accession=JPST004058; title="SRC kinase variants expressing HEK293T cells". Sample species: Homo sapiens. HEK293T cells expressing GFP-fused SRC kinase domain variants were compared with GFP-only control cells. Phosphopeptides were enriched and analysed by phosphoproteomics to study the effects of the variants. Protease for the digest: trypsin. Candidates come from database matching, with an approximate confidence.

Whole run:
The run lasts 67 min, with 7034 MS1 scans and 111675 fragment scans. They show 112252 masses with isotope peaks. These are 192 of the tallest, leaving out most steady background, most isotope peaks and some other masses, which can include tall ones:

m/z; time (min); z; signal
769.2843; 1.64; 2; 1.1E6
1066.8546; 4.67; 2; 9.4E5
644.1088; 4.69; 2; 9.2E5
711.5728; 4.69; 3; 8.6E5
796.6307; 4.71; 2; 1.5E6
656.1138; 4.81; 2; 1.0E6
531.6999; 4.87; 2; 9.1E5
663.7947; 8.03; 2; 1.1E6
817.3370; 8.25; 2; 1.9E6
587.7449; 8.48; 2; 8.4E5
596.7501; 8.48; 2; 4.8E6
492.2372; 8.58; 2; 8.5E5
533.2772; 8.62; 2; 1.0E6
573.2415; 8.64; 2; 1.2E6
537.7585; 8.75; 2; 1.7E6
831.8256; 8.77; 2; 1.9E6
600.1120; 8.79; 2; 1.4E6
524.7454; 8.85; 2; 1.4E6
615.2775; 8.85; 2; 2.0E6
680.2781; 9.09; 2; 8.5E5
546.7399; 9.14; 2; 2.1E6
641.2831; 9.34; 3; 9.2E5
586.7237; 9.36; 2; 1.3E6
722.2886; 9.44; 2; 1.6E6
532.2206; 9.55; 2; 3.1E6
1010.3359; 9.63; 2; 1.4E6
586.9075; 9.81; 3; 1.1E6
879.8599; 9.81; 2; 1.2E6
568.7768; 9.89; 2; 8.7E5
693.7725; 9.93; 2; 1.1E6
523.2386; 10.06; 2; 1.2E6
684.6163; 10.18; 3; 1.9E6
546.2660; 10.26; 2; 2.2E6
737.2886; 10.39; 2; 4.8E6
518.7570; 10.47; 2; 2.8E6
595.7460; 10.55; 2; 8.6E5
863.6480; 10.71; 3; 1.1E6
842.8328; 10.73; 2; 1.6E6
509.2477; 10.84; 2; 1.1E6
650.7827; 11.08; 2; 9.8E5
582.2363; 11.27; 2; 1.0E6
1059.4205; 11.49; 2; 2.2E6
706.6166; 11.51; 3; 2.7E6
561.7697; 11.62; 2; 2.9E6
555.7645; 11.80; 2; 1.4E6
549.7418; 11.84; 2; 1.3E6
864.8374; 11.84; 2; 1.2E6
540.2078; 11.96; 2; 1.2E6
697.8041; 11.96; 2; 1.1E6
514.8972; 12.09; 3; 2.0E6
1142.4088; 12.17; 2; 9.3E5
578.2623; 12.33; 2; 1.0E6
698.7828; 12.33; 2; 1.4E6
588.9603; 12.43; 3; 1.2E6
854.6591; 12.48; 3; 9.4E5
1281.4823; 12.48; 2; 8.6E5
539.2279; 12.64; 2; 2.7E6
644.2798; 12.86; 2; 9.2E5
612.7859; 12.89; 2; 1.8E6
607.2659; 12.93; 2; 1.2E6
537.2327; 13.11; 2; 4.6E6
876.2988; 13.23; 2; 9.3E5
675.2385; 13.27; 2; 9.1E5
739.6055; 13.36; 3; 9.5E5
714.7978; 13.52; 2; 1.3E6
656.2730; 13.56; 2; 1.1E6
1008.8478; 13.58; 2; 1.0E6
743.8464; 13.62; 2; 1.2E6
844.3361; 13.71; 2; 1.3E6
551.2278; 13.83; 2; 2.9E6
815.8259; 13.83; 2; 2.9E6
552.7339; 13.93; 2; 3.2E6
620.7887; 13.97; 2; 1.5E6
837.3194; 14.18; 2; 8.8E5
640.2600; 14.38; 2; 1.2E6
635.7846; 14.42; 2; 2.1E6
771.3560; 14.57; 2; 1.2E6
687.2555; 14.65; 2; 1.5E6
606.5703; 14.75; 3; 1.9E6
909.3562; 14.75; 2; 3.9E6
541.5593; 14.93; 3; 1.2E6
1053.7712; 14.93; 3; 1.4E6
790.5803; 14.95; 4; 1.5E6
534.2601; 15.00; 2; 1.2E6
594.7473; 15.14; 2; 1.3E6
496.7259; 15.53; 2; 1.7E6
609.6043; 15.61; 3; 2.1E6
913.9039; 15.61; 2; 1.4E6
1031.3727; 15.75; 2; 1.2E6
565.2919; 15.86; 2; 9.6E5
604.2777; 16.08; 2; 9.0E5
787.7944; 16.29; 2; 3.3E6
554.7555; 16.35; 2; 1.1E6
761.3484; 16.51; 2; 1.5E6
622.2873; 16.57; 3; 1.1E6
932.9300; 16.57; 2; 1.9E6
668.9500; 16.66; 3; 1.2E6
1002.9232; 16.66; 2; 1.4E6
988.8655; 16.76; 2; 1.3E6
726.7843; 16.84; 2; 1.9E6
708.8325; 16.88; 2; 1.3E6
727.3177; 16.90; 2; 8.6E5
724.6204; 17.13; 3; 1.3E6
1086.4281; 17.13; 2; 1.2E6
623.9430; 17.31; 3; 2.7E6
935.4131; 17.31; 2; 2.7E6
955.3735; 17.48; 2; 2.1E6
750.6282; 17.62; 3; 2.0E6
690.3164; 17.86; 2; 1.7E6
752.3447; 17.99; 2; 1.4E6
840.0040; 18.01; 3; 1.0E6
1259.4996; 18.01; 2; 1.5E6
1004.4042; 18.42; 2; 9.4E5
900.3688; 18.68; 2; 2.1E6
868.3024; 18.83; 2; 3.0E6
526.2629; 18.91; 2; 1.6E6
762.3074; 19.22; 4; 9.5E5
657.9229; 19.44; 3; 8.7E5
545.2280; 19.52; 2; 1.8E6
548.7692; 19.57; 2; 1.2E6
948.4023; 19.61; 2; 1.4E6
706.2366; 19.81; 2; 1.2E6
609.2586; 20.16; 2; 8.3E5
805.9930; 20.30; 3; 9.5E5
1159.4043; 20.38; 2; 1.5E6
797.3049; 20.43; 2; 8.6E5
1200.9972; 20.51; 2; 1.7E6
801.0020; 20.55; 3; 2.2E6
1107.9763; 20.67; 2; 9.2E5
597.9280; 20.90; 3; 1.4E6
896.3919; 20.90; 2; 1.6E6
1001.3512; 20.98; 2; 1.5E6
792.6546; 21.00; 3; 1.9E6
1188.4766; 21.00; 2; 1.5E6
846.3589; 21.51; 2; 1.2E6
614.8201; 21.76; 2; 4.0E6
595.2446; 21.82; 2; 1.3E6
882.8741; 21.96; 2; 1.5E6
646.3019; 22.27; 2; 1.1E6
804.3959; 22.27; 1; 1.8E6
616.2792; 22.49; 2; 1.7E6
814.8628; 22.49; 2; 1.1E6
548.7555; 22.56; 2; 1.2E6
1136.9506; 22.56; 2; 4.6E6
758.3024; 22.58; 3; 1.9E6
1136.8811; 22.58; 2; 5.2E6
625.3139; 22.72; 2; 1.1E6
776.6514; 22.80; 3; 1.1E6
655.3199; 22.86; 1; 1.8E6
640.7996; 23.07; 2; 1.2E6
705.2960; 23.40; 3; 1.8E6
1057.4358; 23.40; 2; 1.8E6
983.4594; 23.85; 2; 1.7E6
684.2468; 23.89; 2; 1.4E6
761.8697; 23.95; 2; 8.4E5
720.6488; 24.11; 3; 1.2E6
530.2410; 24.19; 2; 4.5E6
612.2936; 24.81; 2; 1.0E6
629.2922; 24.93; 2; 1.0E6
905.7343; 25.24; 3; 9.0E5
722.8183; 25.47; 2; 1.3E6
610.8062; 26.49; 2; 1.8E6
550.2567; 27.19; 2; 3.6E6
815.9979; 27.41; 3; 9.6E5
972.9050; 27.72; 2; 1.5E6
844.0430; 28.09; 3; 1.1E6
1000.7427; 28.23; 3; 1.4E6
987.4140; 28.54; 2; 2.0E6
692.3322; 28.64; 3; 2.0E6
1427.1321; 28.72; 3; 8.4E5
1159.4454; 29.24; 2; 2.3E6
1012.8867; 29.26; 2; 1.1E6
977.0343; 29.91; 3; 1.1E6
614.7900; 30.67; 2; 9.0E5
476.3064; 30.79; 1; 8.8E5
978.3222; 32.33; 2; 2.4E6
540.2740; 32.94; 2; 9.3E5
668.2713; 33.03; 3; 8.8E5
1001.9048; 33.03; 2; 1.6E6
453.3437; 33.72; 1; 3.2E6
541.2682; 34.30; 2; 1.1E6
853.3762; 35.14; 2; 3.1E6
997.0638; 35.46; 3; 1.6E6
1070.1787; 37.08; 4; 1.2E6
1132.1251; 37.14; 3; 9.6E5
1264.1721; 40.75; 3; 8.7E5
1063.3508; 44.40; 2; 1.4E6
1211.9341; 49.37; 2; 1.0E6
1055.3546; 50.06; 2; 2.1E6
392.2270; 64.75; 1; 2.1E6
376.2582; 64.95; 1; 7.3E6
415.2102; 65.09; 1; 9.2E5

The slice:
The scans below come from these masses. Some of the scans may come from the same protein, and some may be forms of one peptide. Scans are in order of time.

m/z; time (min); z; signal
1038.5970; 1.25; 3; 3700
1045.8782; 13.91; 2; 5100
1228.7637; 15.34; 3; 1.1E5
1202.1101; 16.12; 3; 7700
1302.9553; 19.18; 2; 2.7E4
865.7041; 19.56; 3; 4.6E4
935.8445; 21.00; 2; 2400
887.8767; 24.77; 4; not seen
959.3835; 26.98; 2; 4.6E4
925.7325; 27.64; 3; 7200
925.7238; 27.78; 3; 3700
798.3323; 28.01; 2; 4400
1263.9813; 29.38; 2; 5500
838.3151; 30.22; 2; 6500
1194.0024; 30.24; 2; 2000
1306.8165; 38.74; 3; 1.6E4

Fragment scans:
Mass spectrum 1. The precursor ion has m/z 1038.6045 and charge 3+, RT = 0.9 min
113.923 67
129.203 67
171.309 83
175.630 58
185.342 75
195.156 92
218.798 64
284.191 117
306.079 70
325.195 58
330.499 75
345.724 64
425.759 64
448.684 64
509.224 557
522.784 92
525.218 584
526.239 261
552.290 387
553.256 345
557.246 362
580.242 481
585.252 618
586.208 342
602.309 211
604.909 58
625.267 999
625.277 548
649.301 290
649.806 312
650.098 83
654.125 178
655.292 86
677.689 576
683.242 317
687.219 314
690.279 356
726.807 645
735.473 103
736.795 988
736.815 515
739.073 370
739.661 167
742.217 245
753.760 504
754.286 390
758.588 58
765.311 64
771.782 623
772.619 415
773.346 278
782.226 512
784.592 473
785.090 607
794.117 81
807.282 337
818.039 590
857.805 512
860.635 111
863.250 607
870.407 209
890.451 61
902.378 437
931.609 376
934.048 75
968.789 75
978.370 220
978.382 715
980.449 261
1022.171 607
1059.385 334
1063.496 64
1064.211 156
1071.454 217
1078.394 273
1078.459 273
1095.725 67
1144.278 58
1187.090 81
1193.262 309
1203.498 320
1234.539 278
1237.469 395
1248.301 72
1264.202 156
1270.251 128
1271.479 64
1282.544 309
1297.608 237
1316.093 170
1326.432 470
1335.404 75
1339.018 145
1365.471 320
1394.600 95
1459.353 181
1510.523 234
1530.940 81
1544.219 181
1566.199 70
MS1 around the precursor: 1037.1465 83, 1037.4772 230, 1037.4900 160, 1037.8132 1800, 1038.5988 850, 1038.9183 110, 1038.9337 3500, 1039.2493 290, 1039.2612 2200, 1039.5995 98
Fragment matches: nothing assigned
Best match: not identified

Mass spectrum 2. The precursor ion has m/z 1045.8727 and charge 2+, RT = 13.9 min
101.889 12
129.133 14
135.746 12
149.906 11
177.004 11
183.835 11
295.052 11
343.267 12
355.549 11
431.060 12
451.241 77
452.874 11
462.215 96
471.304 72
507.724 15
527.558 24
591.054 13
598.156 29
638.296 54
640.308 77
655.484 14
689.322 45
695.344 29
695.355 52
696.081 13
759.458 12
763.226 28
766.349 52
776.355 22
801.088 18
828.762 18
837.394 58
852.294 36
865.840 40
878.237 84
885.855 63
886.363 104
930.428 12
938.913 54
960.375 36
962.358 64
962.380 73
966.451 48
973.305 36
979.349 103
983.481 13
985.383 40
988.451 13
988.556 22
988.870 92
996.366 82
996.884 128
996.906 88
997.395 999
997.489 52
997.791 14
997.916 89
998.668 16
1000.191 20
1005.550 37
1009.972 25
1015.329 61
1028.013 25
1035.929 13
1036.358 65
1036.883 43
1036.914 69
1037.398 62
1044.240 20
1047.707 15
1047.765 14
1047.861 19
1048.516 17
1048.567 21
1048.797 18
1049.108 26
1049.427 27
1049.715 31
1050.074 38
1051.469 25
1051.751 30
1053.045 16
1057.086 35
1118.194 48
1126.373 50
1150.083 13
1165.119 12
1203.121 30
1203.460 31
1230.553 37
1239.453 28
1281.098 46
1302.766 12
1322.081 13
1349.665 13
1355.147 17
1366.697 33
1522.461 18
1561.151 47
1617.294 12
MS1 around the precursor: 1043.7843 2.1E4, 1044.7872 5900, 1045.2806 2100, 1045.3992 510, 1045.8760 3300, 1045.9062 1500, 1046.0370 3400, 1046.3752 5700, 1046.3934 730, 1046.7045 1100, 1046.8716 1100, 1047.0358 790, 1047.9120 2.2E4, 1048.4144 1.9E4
Fragment matches:
mz,ion
471.304,y4
638.296,y5
763.226,b6
766.349,y7
837.394,y8
878.237,b7
962.380,y17²⁺
966.451,y9
996.884,p-H3PO4²⁺
1036.883,p-H2O²⁺
1230.553,y12-H3PO4
1522.461,b14-H3PO4
Best match: S[Phospho]YESSEDC[Carbamidomethyl]SEAAGS[Phospho]PARK
Reliability: fair, 80%
Also possible: SY[Phospho]ESSEDC[Carbamidomethyl]SEAAGS[Phospho]PARK (speculative, 5%)

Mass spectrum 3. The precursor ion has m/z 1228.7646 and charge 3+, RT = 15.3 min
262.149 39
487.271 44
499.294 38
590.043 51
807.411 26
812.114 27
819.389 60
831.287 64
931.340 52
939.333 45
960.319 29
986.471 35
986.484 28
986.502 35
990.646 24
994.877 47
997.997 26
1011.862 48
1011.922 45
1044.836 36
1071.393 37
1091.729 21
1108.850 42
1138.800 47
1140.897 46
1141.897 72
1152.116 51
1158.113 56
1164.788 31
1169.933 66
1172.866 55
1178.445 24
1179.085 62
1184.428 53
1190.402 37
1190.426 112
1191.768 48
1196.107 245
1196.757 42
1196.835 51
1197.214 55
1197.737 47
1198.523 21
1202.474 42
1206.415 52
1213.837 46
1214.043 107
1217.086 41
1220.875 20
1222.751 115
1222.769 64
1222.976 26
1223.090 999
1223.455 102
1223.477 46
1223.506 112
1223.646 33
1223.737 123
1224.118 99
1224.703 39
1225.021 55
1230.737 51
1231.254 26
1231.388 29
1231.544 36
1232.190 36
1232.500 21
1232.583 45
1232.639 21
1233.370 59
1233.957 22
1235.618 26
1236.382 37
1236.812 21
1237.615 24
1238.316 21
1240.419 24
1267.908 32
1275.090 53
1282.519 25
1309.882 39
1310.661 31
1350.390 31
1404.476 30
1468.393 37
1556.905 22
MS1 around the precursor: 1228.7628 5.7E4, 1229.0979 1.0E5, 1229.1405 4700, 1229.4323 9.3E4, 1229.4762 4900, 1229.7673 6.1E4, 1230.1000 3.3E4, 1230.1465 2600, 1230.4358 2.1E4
Fragment matches:
mz,ion
262.149,y2
499.294,b4
831.287,y7
960.319,y8
986.484,b8
1011.862,b16²⁺
1108.850,y18²⁺
1140.897,b18²⁺
1196.107,p-H3PO4³⁺
1222.751,p-H2O³⁺
1223.090,p-NH3³⁺
1233.957,b20²⁺
1282.519,b10
1404.476,y12
Best match: QKIEKEDDS[Phospho]EGEES[Phospho]EEEEEGEEEGSES[Phospho]ESR
Reliability: speculative, 35%
Also possible: QKIEKEDDS[Phospho]EGEES[Phospho]EEEEEGEEEGS[Phospho]ESESR (speculative, 30%); QKIEKEDDS[Phospho]EGEES[Phospho]EEEEEGEEEGSESES[Phospho]R (speculative, 5%)

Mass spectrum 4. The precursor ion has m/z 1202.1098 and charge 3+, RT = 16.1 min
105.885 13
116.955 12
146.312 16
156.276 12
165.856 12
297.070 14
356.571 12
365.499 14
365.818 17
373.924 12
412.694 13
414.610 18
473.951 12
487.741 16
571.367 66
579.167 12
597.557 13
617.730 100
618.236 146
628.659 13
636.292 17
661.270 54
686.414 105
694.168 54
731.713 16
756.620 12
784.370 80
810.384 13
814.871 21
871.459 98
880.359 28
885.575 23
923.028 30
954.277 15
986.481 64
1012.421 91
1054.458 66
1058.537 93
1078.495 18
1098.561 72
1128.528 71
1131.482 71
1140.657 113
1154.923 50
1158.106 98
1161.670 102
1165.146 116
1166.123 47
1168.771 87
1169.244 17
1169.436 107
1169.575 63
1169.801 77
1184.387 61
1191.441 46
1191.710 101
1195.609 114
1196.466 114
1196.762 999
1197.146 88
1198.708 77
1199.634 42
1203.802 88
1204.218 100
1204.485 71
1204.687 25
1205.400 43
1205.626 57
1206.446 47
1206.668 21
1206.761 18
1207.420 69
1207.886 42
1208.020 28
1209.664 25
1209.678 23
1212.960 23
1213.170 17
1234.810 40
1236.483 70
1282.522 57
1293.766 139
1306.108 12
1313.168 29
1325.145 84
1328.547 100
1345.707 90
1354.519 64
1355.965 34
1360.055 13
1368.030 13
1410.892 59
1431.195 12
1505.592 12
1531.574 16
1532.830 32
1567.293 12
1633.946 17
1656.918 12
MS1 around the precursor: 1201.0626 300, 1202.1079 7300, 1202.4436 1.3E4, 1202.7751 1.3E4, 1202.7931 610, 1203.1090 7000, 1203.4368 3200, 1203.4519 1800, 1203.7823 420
Fragment matches:
mz,ion
661.270,b11-H2O²⁺
871.459,b7
880.359,y8
986.481,b8
1169.436,p-H3PO4³⁺
1205.400,b19²⁺
1282.522,b10
Best match: QKIEKEDDS[Phospho]EGEES[Phospho]EEEEEGEEEGSESESR
Reliability: speculative, 10%
Also possible: QKIEKEDDSEGEESEEEEEGEEEGS[Phospho]ES[Phospho]ESR (speculative, 5%); QKIEKEDDSEGEESEEEEEGEEEGS[Phospho]ESES[Phospho]R (speculative, 5%); QKIEKEDDSEGEESEEEEEGEEEGSES[Phospho]ES[Phospho]R (speculative, 5%)

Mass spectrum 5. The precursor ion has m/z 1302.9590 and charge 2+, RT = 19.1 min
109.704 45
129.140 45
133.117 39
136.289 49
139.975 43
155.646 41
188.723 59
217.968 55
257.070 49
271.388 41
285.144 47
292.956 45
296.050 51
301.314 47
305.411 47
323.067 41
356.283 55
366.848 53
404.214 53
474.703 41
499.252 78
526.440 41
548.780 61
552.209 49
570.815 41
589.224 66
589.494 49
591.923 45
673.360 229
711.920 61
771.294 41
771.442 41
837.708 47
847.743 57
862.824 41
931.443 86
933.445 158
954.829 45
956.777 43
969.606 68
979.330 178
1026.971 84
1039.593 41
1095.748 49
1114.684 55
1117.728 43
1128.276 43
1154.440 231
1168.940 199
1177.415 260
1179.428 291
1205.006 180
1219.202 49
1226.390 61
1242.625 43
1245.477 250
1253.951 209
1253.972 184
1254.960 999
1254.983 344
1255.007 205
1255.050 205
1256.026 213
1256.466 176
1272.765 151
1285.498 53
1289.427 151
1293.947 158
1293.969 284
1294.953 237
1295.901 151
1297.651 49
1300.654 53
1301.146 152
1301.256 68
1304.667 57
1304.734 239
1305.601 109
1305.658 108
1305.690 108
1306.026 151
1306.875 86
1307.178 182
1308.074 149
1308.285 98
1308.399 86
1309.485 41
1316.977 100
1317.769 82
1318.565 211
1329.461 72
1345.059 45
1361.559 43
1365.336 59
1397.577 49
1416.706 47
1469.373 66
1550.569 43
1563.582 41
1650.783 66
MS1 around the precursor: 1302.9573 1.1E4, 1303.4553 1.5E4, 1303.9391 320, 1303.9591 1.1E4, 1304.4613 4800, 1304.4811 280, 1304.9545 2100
Fragment matches:
mz,ion
673.360,y6
931.443,y8
1168.940,y19²⁺
1253.972,p-H3PO4²⁺
1293.947,p-H2O²⁺
1318.565,y11
Best match: S[Phospho]TDEY[Phospho]SEADEEEEEEEGKPSR
Reliability: speculative, 25%
Also possible: S[Phospho]TDEYS[Phospho]EADEEEEEEEGKPSR (speculative, 15%); S[Phospho]T[Phospho]DEYSEADEEEEEEEGKPSR (speculative, 10%)

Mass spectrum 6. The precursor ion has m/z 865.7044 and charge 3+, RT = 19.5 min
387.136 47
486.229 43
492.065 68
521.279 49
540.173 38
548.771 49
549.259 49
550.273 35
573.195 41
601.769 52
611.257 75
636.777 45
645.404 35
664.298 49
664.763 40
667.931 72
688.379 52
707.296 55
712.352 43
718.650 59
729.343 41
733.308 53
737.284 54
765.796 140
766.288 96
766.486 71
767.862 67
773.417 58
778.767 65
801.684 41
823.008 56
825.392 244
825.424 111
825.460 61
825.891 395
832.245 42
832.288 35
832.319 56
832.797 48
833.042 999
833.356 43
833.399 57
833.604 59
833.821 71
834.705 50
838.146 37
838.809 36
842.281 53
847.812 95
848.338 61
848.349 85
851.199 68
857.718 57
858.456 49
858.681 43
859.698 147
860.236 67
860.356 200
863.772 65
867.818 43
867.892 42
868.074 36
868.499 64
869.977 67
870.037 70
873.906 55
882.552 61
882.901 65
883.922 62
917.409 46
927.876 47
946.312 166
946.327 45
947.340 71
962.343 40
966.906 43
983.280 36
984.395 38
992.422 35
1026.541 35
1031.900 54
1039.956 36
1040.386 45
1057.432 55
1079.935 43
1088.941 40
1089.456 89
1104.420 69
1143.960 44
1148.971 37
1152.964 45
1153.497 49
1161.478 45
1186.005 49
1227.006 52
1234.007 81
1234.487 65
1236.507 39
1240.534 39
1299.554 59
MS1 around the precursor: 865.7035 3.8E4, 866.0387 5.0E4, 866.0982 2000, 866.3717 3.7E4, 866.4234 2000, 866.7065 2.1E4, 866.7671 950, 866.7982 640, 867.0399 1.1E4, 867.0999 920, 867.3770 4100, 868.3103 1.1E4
Fragment matches:
mz,ion
549.259,b4
664.298,b5
664.763,b10²⁺
712.352,y11²⁺
733.308,b6-H3PO4
765.796,b12²⁺
767.862,y12-H2O²⁺
773.417,y6
823.008,y19³⁺
825.392,y13²⁺
825.891,y13²⁺ 13C
833.042,p-H3PO4³⁺
838.809,b13-NH3²⁺
848.338,b7-H3PO4
859.698,p-H2O³⁺
873.906,y14-H2O²⁺
882.901,y14²⁺
917.409,y15-H3PO4²⁺
946.312,b7
1031.900,b16-NH3²⁺
1040.386,b16²⁺
1079.935,y17-NH3²⁺
1104.420,b17²⁺
1143.960,y18-NH3²⁺
1234.007,y19²⁺
Best match: KYQEDS[Phospho]DPERSDYEEQQLQK
Reliability: firm, 98%
Also possible: nothing close

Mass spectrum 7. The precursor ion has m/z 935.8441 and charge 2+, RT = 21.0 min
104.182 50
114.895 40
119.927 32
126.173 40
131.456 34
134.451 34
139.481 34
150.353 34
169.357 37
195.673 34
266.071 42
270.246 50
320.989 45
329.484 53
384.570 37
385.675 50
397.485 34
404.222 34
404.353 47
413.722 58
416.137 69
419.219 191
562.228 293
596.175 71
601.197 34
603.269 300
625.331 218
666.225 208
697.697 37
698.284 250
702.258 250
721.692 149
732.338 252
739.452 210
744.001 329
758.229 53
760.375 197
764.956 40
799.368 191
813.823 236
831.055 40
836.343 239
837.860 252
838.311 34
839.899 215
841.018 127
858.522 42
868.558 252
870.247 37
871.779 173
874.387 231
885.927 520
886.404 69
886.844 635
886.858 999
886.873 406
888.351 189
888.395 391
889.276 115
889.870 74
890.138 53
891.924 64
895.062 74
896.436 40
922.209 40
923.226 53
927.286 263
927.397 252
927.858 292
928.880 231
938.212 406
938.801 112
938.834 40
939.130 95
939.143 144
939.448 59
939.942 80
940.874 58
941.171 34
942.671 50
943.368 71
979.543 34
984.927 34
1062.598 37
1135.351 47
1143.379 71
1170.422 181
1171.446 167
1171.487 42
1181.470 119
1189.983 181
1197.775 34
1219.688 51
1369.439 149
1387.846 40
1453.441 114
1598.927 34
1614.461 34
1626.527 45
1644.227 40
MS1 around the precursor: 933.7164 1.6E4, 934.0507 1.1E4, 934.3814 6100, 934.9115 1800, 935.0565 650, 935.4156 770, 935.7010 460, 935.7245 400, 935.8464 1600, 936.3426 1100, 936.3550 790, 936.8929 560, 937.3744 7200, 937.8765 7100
Fragment matches:
mz,ion
419.219,y4
603.269,y6-H3PO4
874.387,b7
886.858,p-H3PO4²⁺
1143.379,y10-H3PO4
1170.422,b9
1369.439,y11
Best match: [Gln->pyro-Glu]-QINYKEDS[Phospho]ES[Phospho]DGSQK
Reliability: good, 85%
Also possible: [Gln->pyro-Glu]-QINYKEDS[Phospho]ESDGS[Phospho]QK (speculative, 5%)

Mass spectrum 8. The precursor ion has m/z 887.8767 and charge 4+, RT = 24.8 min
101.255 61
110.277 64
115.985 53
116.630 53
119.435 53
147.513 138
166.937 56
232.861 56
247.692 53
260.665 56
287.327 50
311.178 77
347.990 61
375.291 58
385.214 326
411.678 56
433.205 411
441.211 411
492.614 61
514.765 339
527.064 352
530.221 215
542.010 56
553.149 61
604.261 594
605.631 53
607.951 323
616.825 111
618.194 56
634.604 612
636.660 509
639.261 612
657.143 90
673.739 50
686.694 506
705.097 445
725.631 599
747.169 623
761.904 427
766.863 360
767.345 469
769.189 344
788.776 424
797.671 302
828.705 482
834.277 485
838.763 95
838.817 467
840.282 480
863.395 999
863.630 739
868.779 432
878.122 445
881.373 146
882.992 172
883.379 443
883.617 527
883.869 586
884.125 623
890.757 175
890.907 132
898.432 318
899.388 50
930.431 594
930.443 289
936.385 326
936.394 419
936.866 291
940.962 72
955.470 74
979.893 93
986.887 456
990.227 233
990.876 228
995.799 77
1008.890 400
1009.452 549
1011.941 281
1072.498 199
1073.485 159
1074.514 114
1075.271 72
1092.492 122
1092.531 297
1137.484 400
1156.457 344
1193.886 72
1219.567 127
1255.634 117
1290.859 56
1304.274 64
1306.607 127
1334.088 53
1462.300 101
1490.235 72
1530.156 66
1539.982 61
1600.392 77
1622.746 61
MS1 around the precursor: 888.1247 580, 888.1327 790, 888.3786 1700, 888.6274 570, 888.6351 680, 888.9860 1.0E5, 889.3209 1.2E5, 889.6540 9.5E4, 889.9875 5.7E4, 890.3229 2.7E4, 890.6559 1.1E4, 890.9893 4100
Fragment matches:
mz,ion
441.211,y8-NH3²⁺
639.261,b11²⁺
766.863,y14²⁺
863.395,p-H3PO4⁴⁺
883.379,p-H2O⁴⁺
883.617,p-NH3⁴⁺
883.869,p-NH3⁴⁺ 13C
884.125,p-NH3⁴⁺ 13C2
898.432,y8
1008.890,b17²⁺
1011.941,y18-NH3²⁺
1072.498,y10
1092.531,b10-H3PO4
1156.457,b20-H2O²⁺
1219.567,y11
1306.607,y12
Best match: RTNS[Phospho]DSALHQSTMT[Phospho]PTQPESFSSGSQDVHQK
Reliability: speculative, 15%
Also possible: RTNSDS[Phospho]ALHQSTMT[Phospho]PTQPESFSSGSQDVHQK (speculative, 15%); RT[Phospho]NSDSALHQSTMT[Phospho]PTQPESFSSGSQDVHQK (speculative, 5%)

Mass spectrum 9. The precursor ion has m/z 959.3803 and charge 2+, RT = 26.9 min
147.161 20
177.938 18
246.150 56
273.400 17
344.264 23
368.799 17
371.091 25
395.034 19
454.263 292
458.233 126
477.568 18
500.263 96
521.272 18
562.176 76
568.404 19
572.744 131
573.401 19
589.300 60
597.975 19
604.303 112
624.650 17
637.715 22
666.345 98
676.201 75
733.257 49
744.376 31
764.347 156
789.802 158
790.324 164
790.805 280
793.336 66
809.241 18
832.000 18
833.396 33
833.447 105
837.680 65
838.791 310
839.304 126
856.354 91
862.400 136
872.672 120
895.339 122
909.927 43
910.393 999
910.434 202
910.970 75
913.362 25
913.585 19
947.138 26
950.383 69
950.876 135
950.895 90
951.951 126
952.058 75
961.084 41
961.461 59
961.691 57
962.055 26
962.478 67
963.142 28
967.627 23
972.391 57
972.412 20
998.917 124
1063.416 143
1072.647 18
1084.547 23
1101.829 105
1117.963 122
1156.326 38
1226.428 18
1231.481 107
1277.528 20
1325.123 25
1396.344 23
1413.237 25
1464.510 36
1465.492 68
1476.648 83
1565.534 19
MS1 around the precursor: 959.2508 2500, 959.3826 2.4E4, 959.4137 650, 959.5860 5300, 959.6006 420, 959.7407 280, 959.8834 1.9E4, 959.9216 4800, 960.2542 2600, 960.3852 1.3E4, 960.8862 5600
Fragment matches:
mz,ion
454.263,b4
572.744,b10-H2O²⁺
589.300,y5
666.345,b6
789.802,y14-H3PO4²⁺
838.791,y14²⁺
895.339,y15²⁺
910.393,p-H3PO4²⁺
950.383,p-H2O²⁺
950.876,p-NH3²⁺
1063.416,b9
1231.481,b11-H3PO4
1464.510,y12
Best match: KIPDPDS[Phospho]DDVS[Phospho]EVDAR
Reliability: good, 90%
Also possible: nothing close

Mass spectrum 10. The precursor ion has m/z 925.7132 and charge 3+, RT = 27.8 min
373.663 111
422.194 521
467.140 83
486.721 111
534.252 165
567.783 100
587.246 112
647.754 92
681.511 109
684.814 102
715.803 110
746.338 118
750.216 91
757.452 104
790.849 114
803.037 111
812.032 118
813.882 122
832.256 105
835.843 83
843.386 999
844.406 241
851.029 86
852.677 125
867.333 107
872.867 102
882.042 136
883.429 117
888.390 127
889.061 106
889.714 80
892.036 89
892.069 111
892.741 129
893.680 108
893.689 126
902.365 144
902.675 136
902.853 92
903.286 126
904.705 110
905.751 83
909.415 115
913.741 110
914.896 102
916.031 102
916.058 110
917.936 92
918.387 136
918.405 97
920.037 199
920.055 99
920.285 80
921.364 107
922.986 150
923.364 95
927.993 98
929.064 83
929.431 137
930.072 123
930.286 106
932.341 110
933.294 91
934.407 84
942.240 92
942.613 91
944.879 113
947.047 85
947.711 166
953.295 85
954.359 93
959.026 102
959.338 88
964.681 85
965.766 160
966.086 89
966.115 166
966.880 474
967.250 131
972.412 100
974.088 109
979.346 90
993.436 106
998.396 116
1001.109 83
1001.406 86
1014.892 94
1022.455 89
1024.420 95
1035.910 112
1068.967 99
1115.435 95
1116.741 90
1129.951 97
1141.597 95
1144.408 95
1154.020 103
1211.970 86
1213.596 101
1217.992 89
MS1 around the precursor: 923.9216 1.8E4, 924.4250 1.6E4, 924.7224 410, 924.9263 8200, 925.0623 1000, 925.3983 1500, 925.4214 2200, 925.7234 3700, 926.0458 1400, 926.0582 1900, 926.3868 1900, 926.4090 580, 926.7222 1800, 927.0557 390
Fragment matches:
mz,ion
373.663,y7²⁺
422.194,y8²⁺
486.721,y9²⁺
534.252,y5
567.783,b10²⁺
715.803,b12²⁺
746.338,y7
843.386,y8
902.365,b15²⁺
920.037,p-NH3³⁺
966.880,b16²⁺
972.412,y9
979.346,y17²⁺
Best match: RYGLLQSSDNS[Phospho]EDEEEPPDNADSK
Reliability: tentative, 50%
Also possible: RY[Phospho]GLLQSSDNSEDEEEPPDNADSK (speculative, 15%); RYGLLQSS[Phospho]DNSEDEEEPPDNADSK (speculative, 15%); RYGLLQS[Phospho]SDNSEDEEEPPDNADSK (speculative, 5%)

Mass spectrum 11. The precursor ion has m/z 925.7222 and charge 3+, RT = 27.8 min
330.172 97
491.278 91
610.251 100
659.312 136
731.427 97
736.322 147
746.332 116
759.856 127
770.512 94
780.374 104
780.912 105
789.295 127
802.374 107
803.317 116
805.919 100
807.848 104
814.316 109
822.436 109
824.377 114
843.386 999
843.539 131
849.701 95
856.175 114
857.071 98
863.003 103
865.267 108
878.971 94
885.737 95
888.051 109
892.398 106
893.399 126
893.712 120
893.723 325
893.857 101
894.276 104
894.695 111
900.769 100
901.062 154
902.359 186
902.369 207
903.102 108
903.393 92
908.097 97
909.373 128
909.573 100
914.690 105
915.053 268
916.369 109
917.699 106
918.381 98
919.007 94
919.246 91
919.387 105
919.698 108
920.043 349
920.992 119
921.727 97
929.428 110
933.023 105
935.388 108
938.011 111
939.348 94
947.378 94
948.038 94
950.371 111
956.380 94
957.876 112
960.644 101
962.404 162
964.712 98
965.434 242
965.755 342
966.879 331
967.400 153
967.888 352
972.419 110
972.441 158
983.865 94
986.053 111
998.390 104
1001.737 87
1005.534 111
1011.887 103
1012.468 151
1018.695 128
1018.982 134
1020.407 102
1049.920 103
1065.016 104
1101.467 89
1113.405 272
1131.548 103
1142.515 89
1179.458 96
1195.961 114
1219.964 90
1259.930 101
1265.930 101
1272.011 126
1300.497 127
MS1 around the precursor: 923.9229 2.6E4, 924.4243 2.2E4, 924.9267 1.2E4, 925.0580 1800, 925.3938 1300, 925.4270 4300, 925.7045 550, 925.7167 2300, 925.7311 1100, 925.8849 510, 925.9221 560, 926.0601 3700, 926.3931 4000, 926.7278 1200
Fragment matches:
mz,ion
731.427,b6
746.332,y7
843.386,y8
902.359,b15²⁺
920.043,p-NH3³⁺
957.876,b16-H2O²⁺
966.879,b16²⁺
972.419,y9
1101.467,y10
1219.964,y22-NH3²⁺
Best match: RYGLLQSSDNS[Phospho]EDEEEPPDNADSK
Reliability: speculative, 20%
Also possible: RYGLLQSS[Phospho]DNSEDEEEPPDNADSK (speculative, 20%); RYGLLQS[Phospho]SDNSEDEEEPPDNADSK (speculative, 15%); RY[Phospho]GLLQSSDNSEDEEEPPDNADSK (speculative, 5%)

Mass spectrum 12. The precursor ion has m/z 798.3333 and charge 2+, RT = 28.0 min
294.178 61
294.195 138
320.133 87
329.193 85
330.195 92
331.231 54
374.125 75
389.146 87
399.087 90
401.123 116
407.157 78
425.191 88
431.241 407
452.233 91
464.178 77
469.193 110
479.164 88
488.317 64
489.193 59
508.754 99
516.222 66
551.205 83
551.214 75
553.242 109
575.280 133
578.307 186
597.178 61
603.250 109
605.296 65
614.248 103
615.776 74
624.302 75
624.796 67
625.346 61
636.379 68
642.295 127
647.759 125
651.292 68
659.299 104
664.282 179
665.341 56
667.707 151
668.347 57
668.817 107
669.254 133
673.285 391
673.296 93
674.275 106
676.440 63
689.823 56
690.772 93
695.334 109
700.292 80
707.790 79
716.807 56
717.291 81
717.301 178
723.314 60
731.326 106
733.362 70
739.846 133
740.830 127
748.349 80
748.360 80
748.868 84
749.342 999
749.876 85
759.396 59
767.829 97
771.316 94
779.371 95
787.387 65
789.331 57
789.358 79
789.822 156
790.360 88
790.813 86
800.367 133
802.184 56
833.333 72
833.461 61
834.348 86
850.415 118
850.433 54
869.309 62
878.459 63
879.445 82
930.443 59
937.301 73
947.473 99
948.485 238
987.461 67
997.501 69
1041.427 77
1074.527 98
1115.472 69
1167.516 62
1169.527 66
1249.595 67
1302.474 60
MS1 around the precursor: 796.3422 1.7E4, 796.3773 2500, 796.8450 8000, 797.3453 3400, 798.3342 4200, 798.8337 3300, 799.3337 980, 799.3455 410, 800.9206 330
Fragment matches:
mz,ion
294.178,y2
407.157,b4-H2O
431.241,y3
464.178,b5-H2O
508.754,y9-H3PO4²⁺
551.214,b6-H3PO4
578.307,y4
624.302,y12-H3PO4²⁺
664.282,y12-H2O²⁺
665.341,y5
673.285,y12²⁺
707.790,y13-H2O²⁺
716.807,y13²⁺
749.342,p-H3PO4²⁺
779.371,y6
789.331,p-H2O²⁺
789.822,p-NH3²⁺
833.333,b9-H3PO4
850.415,y7
930.443,y8-NH3
947.473,y8
1302.474,b12
Best match: YSSSGS[Phospho]PANSFHFK
Reliability: tentative, 60%
Also possible: YSSS[Phospho]GSPANSFHFK (speculative, 25%); YSS[Phospho]SGSPANSFHFK (speculative, 10%)

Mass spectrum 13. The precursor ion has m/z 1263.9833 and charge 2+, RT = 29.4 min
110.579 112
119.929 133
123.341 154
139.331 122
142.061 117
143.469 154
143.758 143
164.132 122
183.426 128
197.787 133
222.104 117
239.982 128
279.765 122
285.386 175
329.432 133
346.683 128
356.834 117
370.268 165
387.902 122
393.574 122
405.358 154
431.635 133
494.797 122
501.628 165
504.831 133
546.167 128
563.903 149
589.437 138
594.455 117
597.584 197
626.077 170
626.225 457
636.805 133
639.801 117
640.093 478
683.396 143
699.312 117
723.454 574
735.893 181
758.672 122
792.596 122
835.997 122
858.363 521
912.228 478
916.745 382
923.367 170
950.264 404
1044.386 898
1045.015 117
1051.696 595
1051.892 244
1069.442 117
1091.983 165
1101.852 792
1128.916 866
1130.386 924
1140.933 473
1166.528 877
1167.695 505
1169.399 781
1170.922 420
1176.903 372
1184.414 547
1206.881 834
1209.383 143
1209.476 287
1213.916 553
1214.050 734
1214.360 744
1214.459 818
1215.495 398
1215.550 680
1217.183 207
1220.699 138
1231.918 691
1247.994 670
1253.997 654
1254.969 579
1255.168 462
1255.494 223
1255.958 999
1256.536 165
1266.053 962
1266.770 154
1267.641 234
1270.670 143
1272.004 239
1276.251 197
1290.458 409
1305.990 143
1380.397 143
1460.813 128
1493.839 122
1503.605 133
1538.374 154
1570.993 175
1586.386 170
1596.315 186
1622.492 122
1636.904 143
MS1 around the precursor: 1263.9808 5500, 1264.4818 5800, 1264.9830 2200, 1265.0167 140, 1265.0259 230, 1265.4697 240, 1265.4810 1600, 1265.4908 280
Fragment matches:
mz,ion
1184.414,b10
1214.459,y10
1215.495,b11-H3PO4
1254.969,p-H2O²⁺
Best match: NS[Phospho]SQQDNSSRESPSLEDEET[Phospho]K
Reliability: speculative, 15%
Also possible: NSSQQDNSSRES[Phospho]PSLEDEET[Phospho]K (speculative, 10%); NSS[Phospho]QQDNSSRESPSLEDEET[Phospho]K (speculative, 10%); NSSQQDNSS[Phospho]RESPSLEDEET[Phospho]K (speculative, 10%)

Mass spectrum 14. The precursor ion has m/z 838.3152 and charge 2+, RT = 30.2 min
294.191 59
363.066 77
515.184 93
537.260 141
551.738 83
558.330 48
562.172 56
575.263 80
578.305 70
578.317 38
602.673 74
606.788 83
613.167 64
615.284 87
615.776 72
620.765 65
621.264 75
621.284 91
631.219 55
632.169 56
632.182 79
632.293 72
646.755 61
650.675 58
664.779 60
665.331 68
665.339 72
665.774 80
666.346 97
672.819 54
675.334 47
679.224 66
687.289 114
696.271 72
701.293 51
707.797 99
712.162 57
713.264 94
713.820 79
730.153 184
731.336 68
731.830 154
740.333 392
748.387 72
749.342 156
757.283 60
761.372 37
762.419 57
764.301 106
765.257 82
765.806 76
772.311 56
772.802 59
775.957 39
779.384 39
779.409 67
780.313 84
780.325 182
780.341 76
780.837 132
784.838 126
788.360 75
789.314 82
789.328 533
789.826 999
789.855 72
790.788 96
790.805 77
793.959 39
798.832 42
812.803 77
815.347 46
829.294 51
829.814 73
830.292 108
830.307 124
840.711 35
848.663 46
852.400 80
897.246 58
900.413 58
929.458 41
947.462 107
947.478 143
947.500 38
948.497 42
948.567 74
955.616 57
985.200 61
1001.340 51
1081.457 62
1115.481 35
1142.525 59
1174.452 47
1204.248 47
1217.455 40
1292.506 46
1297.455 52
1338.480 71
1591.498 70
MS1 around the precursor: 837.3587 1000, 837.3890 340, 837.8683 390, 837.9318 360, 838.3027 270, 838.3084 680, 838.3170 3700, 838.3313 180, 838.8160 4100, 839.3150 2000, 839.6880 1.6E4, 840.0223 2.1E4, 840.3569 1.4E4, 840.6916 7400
Fragment matches:
mz,ion
537.260,y10-H3PO4²⁺
578.305,y4
620.765,y11-H3PO4²⁺
621.264,y11-H3PO4²⁺ 13C
665.339,y5
707.797,y13-H3PO4²⁺
713.264,y12²⁺
761.372,y6-H2O
765.257,b13²⁺
779.384,y6
789.328,p-H3PO4²⁺
789.826,p-H3PO4²⁺ 13C
829.294,p-H2O²⁺
829.814,p-NH3²⁺
897.246,b8
929.458,y8-H2O
947.478,y8
1338.480,y11
Best match: YSSS[Phospho]GS[Phospho]PANSFHFK
Reliability: good, 95%
Also possible: nothing close

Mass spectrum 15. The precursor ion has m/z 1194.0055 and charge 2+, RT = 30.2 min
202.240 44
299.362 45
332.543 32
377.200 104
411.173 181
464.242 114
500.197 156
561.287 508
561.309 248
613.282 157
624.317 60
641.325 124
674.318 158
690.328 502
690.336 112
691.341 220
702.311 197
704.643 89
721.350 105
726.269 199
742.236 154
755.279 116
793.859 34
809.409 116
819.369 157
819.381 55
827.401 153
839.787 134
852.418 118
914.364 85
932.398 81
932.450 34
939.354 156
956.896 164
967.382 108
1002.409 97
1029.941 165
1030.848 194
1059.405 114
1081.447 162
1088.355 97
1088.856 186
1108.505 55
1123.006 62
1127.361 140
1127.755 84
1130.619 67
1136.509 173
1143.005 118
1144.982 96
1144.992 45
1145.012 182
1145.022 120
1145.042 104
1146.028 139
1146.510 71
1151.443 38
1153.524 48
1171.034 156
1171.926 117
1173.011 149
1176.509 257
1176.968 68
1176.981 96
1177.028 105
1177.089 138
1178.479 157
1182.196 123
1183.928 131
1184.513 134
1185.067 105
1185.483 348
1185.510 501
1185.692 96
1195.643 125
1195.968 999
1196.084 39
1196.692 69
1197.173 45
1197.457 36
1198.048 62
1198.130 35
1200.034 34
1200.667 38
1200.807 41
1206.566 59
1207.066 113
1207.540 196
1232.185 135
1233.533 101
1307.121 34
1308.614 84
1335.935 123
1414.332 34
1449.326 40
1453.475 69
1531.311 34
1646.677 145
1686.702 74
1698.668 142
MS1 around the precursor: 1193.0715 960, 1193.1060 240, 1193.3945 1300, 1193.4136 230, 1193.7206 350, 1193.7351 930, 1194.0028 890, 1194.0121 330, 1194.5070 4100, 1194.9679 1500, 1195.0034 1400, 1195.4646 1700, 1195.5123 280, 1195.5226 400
Fragment matches:
mz,ion
377.200,y3
464.242,y4
561.287,y5
674.318,a6
690.328,y6
702.311,b6
819.369,y7
914.364,b8-NH3
932.450,y8
956.896,y17²⁺
1002.409,b9
1145.012,p-H3PO4²⁺
1185.483,p-NH3²⁺
Best match: VEMDNLDNAQTS[Phospho]GIEEPSETK
Reliability: tentative, 50%
Also possible: VEMDNLDNAQT[Phospho]SGIEEPSETK (speculative, 35%)

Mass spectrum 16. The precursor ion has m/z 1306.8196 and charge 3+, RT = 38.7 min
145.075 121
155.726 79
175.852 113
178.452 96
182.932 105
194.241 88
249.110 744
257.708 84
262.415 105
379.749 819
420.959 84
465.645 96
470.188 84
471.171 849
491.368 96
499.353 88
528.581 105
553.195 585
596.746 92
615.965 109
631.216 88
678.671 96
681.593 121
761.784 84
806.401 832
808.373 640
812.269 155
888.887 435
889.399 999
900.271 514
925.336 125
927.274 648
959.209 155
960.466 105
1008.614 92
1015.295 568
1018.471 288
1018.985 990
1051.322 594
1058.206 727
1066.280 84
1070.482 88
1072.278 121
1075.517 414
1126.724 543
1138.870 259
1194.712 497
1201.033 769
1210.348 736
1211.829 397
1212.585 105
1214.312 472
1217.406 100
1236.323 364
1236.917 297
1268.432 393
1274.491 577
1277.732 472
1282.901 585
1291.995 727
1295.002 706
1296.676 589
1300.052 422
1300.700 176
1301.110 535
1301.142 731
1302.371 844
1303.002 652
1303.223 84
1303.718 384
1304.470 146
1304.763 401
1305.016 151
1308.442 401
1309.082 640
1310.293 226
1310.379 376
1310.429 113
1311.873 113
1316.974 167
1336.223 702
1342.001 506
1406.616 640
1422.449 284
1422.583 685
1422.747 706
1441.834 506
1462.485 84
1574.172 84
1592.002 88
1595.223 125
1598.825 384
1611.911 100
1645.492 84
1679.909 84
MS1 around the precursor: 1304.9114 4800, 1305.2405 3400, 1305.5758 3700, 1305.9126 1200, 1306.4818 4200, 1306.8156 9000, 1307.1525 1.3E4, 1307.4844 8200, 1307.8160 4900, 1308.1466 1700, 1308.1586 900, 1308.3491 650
Fragment matches:
mz,ion
553.195,b6
808.373,y15²⁺
1018.471,y18²⁺
1422.449,b25²⁺
Best match: AGHDGDS[Phospho]DGDS[Phospho]DDEEGYFIC[Carbamidomethyl]PITDDPSSNQNVNSK via the M+1 peak
Reliability: speculative, 15%
Also possible: AGHDGDSDGDS[Phospho]DDEEGY[Phospho]FIC[Carbamidomethyl]PITDDPSSNQNVNSK via the M+1 peak (speculative, 10%); AGHDGDSDGDSDDEEGYFIC[Carbamidomethyl]PITDDPS[Phospho]SNQNVNS[Phospho]K via the M+1 peak (speculative, 5%); AGHDGDSDGDSDDEEGYFIC[Carbamidomethyl]PITDDPSS[Phospho]NQNVNS[Phospho]K via the M+1 peak (speculative, 5%)

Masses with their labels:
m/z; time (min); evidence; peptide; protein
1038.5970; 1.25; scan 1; unknown; -
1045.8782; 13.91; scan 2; S[Phospho]YESSEDC[Carbamidomethyl]SEAAGS[Phospho]PARK (site uncertain); ALKBH5
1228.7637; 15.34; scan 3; QKIEKEDDS[Phospho]EGEES[Phospho]EEEEEGEEEGSES[Phospho]ESR (only a guess); SMARCA4, if the peptide is right
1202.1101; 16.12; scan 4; QKIEKEDDS[Phospho]EGEES[Phospho]EEEEEGEEEGSESESR (only a guess); SMARCA4, if the peptide is right
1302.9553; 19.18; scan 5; S[Phospho]TDEY[Phospho]SEADEEEEEEEGKPSR (only a guess); RSF1, if the peptide is right
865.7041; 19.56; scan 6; KYQEDS[Phospho]DPERSDYEEQQLQK; ALKBH5
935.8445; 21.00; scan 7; [Gln->pyro-Glu]-QINYKEDS[Phospho]ES[Phospho]DGSQK (site uncertain); RSF1
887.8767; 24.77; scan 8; RTNS[Phospho]DSALHQSTMT[Phospho]PTQPESFSSGSQDVHQK (only a guess); CRTC1, if the peptide is right
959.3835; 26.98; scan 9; KIPDPDS[Phospho]DDVS[Phospho]EVDAR; SMARCA4
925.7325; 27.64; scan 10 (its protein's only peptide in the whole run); RYGLLQSSDNS[Phospho]EDEEEPPDNADSK (site uncertain); STIL (rests on one peptide)
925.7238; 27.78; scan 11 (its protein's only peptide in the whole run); RYGLLQSSDNS[Phospho]EDEEEPPDNADSK (only a guess); STIL, if the peptide is right (rests on one peptide)
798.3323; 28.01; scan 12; YSSSGS[Phospho]PANSFHFK (site uncertain); EEF2K
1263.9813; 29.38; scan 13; NS[Phospho]SQQDNSSRESPSLEDEET[Phospho]K (only a guess); RSF1, if the peptide is right
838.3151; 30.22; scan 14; YSSS[Phospho]GS[Phospho]PANSFHFK; EEF2K
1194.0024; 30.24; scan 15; VEMDNLDNAQTS[Phospho]GIEEPSETK (site uncertain); RSF1
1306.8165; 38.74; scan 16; AGHDGDS[Phospho]DGDS[Phospho]DDEEGYFIC[Carbamidomethyl]PITDDPSSNQNVNSK via the M+1 peak (only a guess); EEF2K, if the peptide is right

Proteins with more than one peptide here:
- Scans 2 and 6: 2 peptides of RNA demethylase ALKBH5 (ALKBH5, Q6P6C2). These scans cover residues 59-78 and 371-388 of its 394 residues.
- Scans 7 and 15: 2 peptides of Remodeling and spacing factor 1 (RSF1, Q96T23). These scans cover residues 678-698 and 1214-1228 of its 1441 residues. Scans 5 and 13 may belong here too.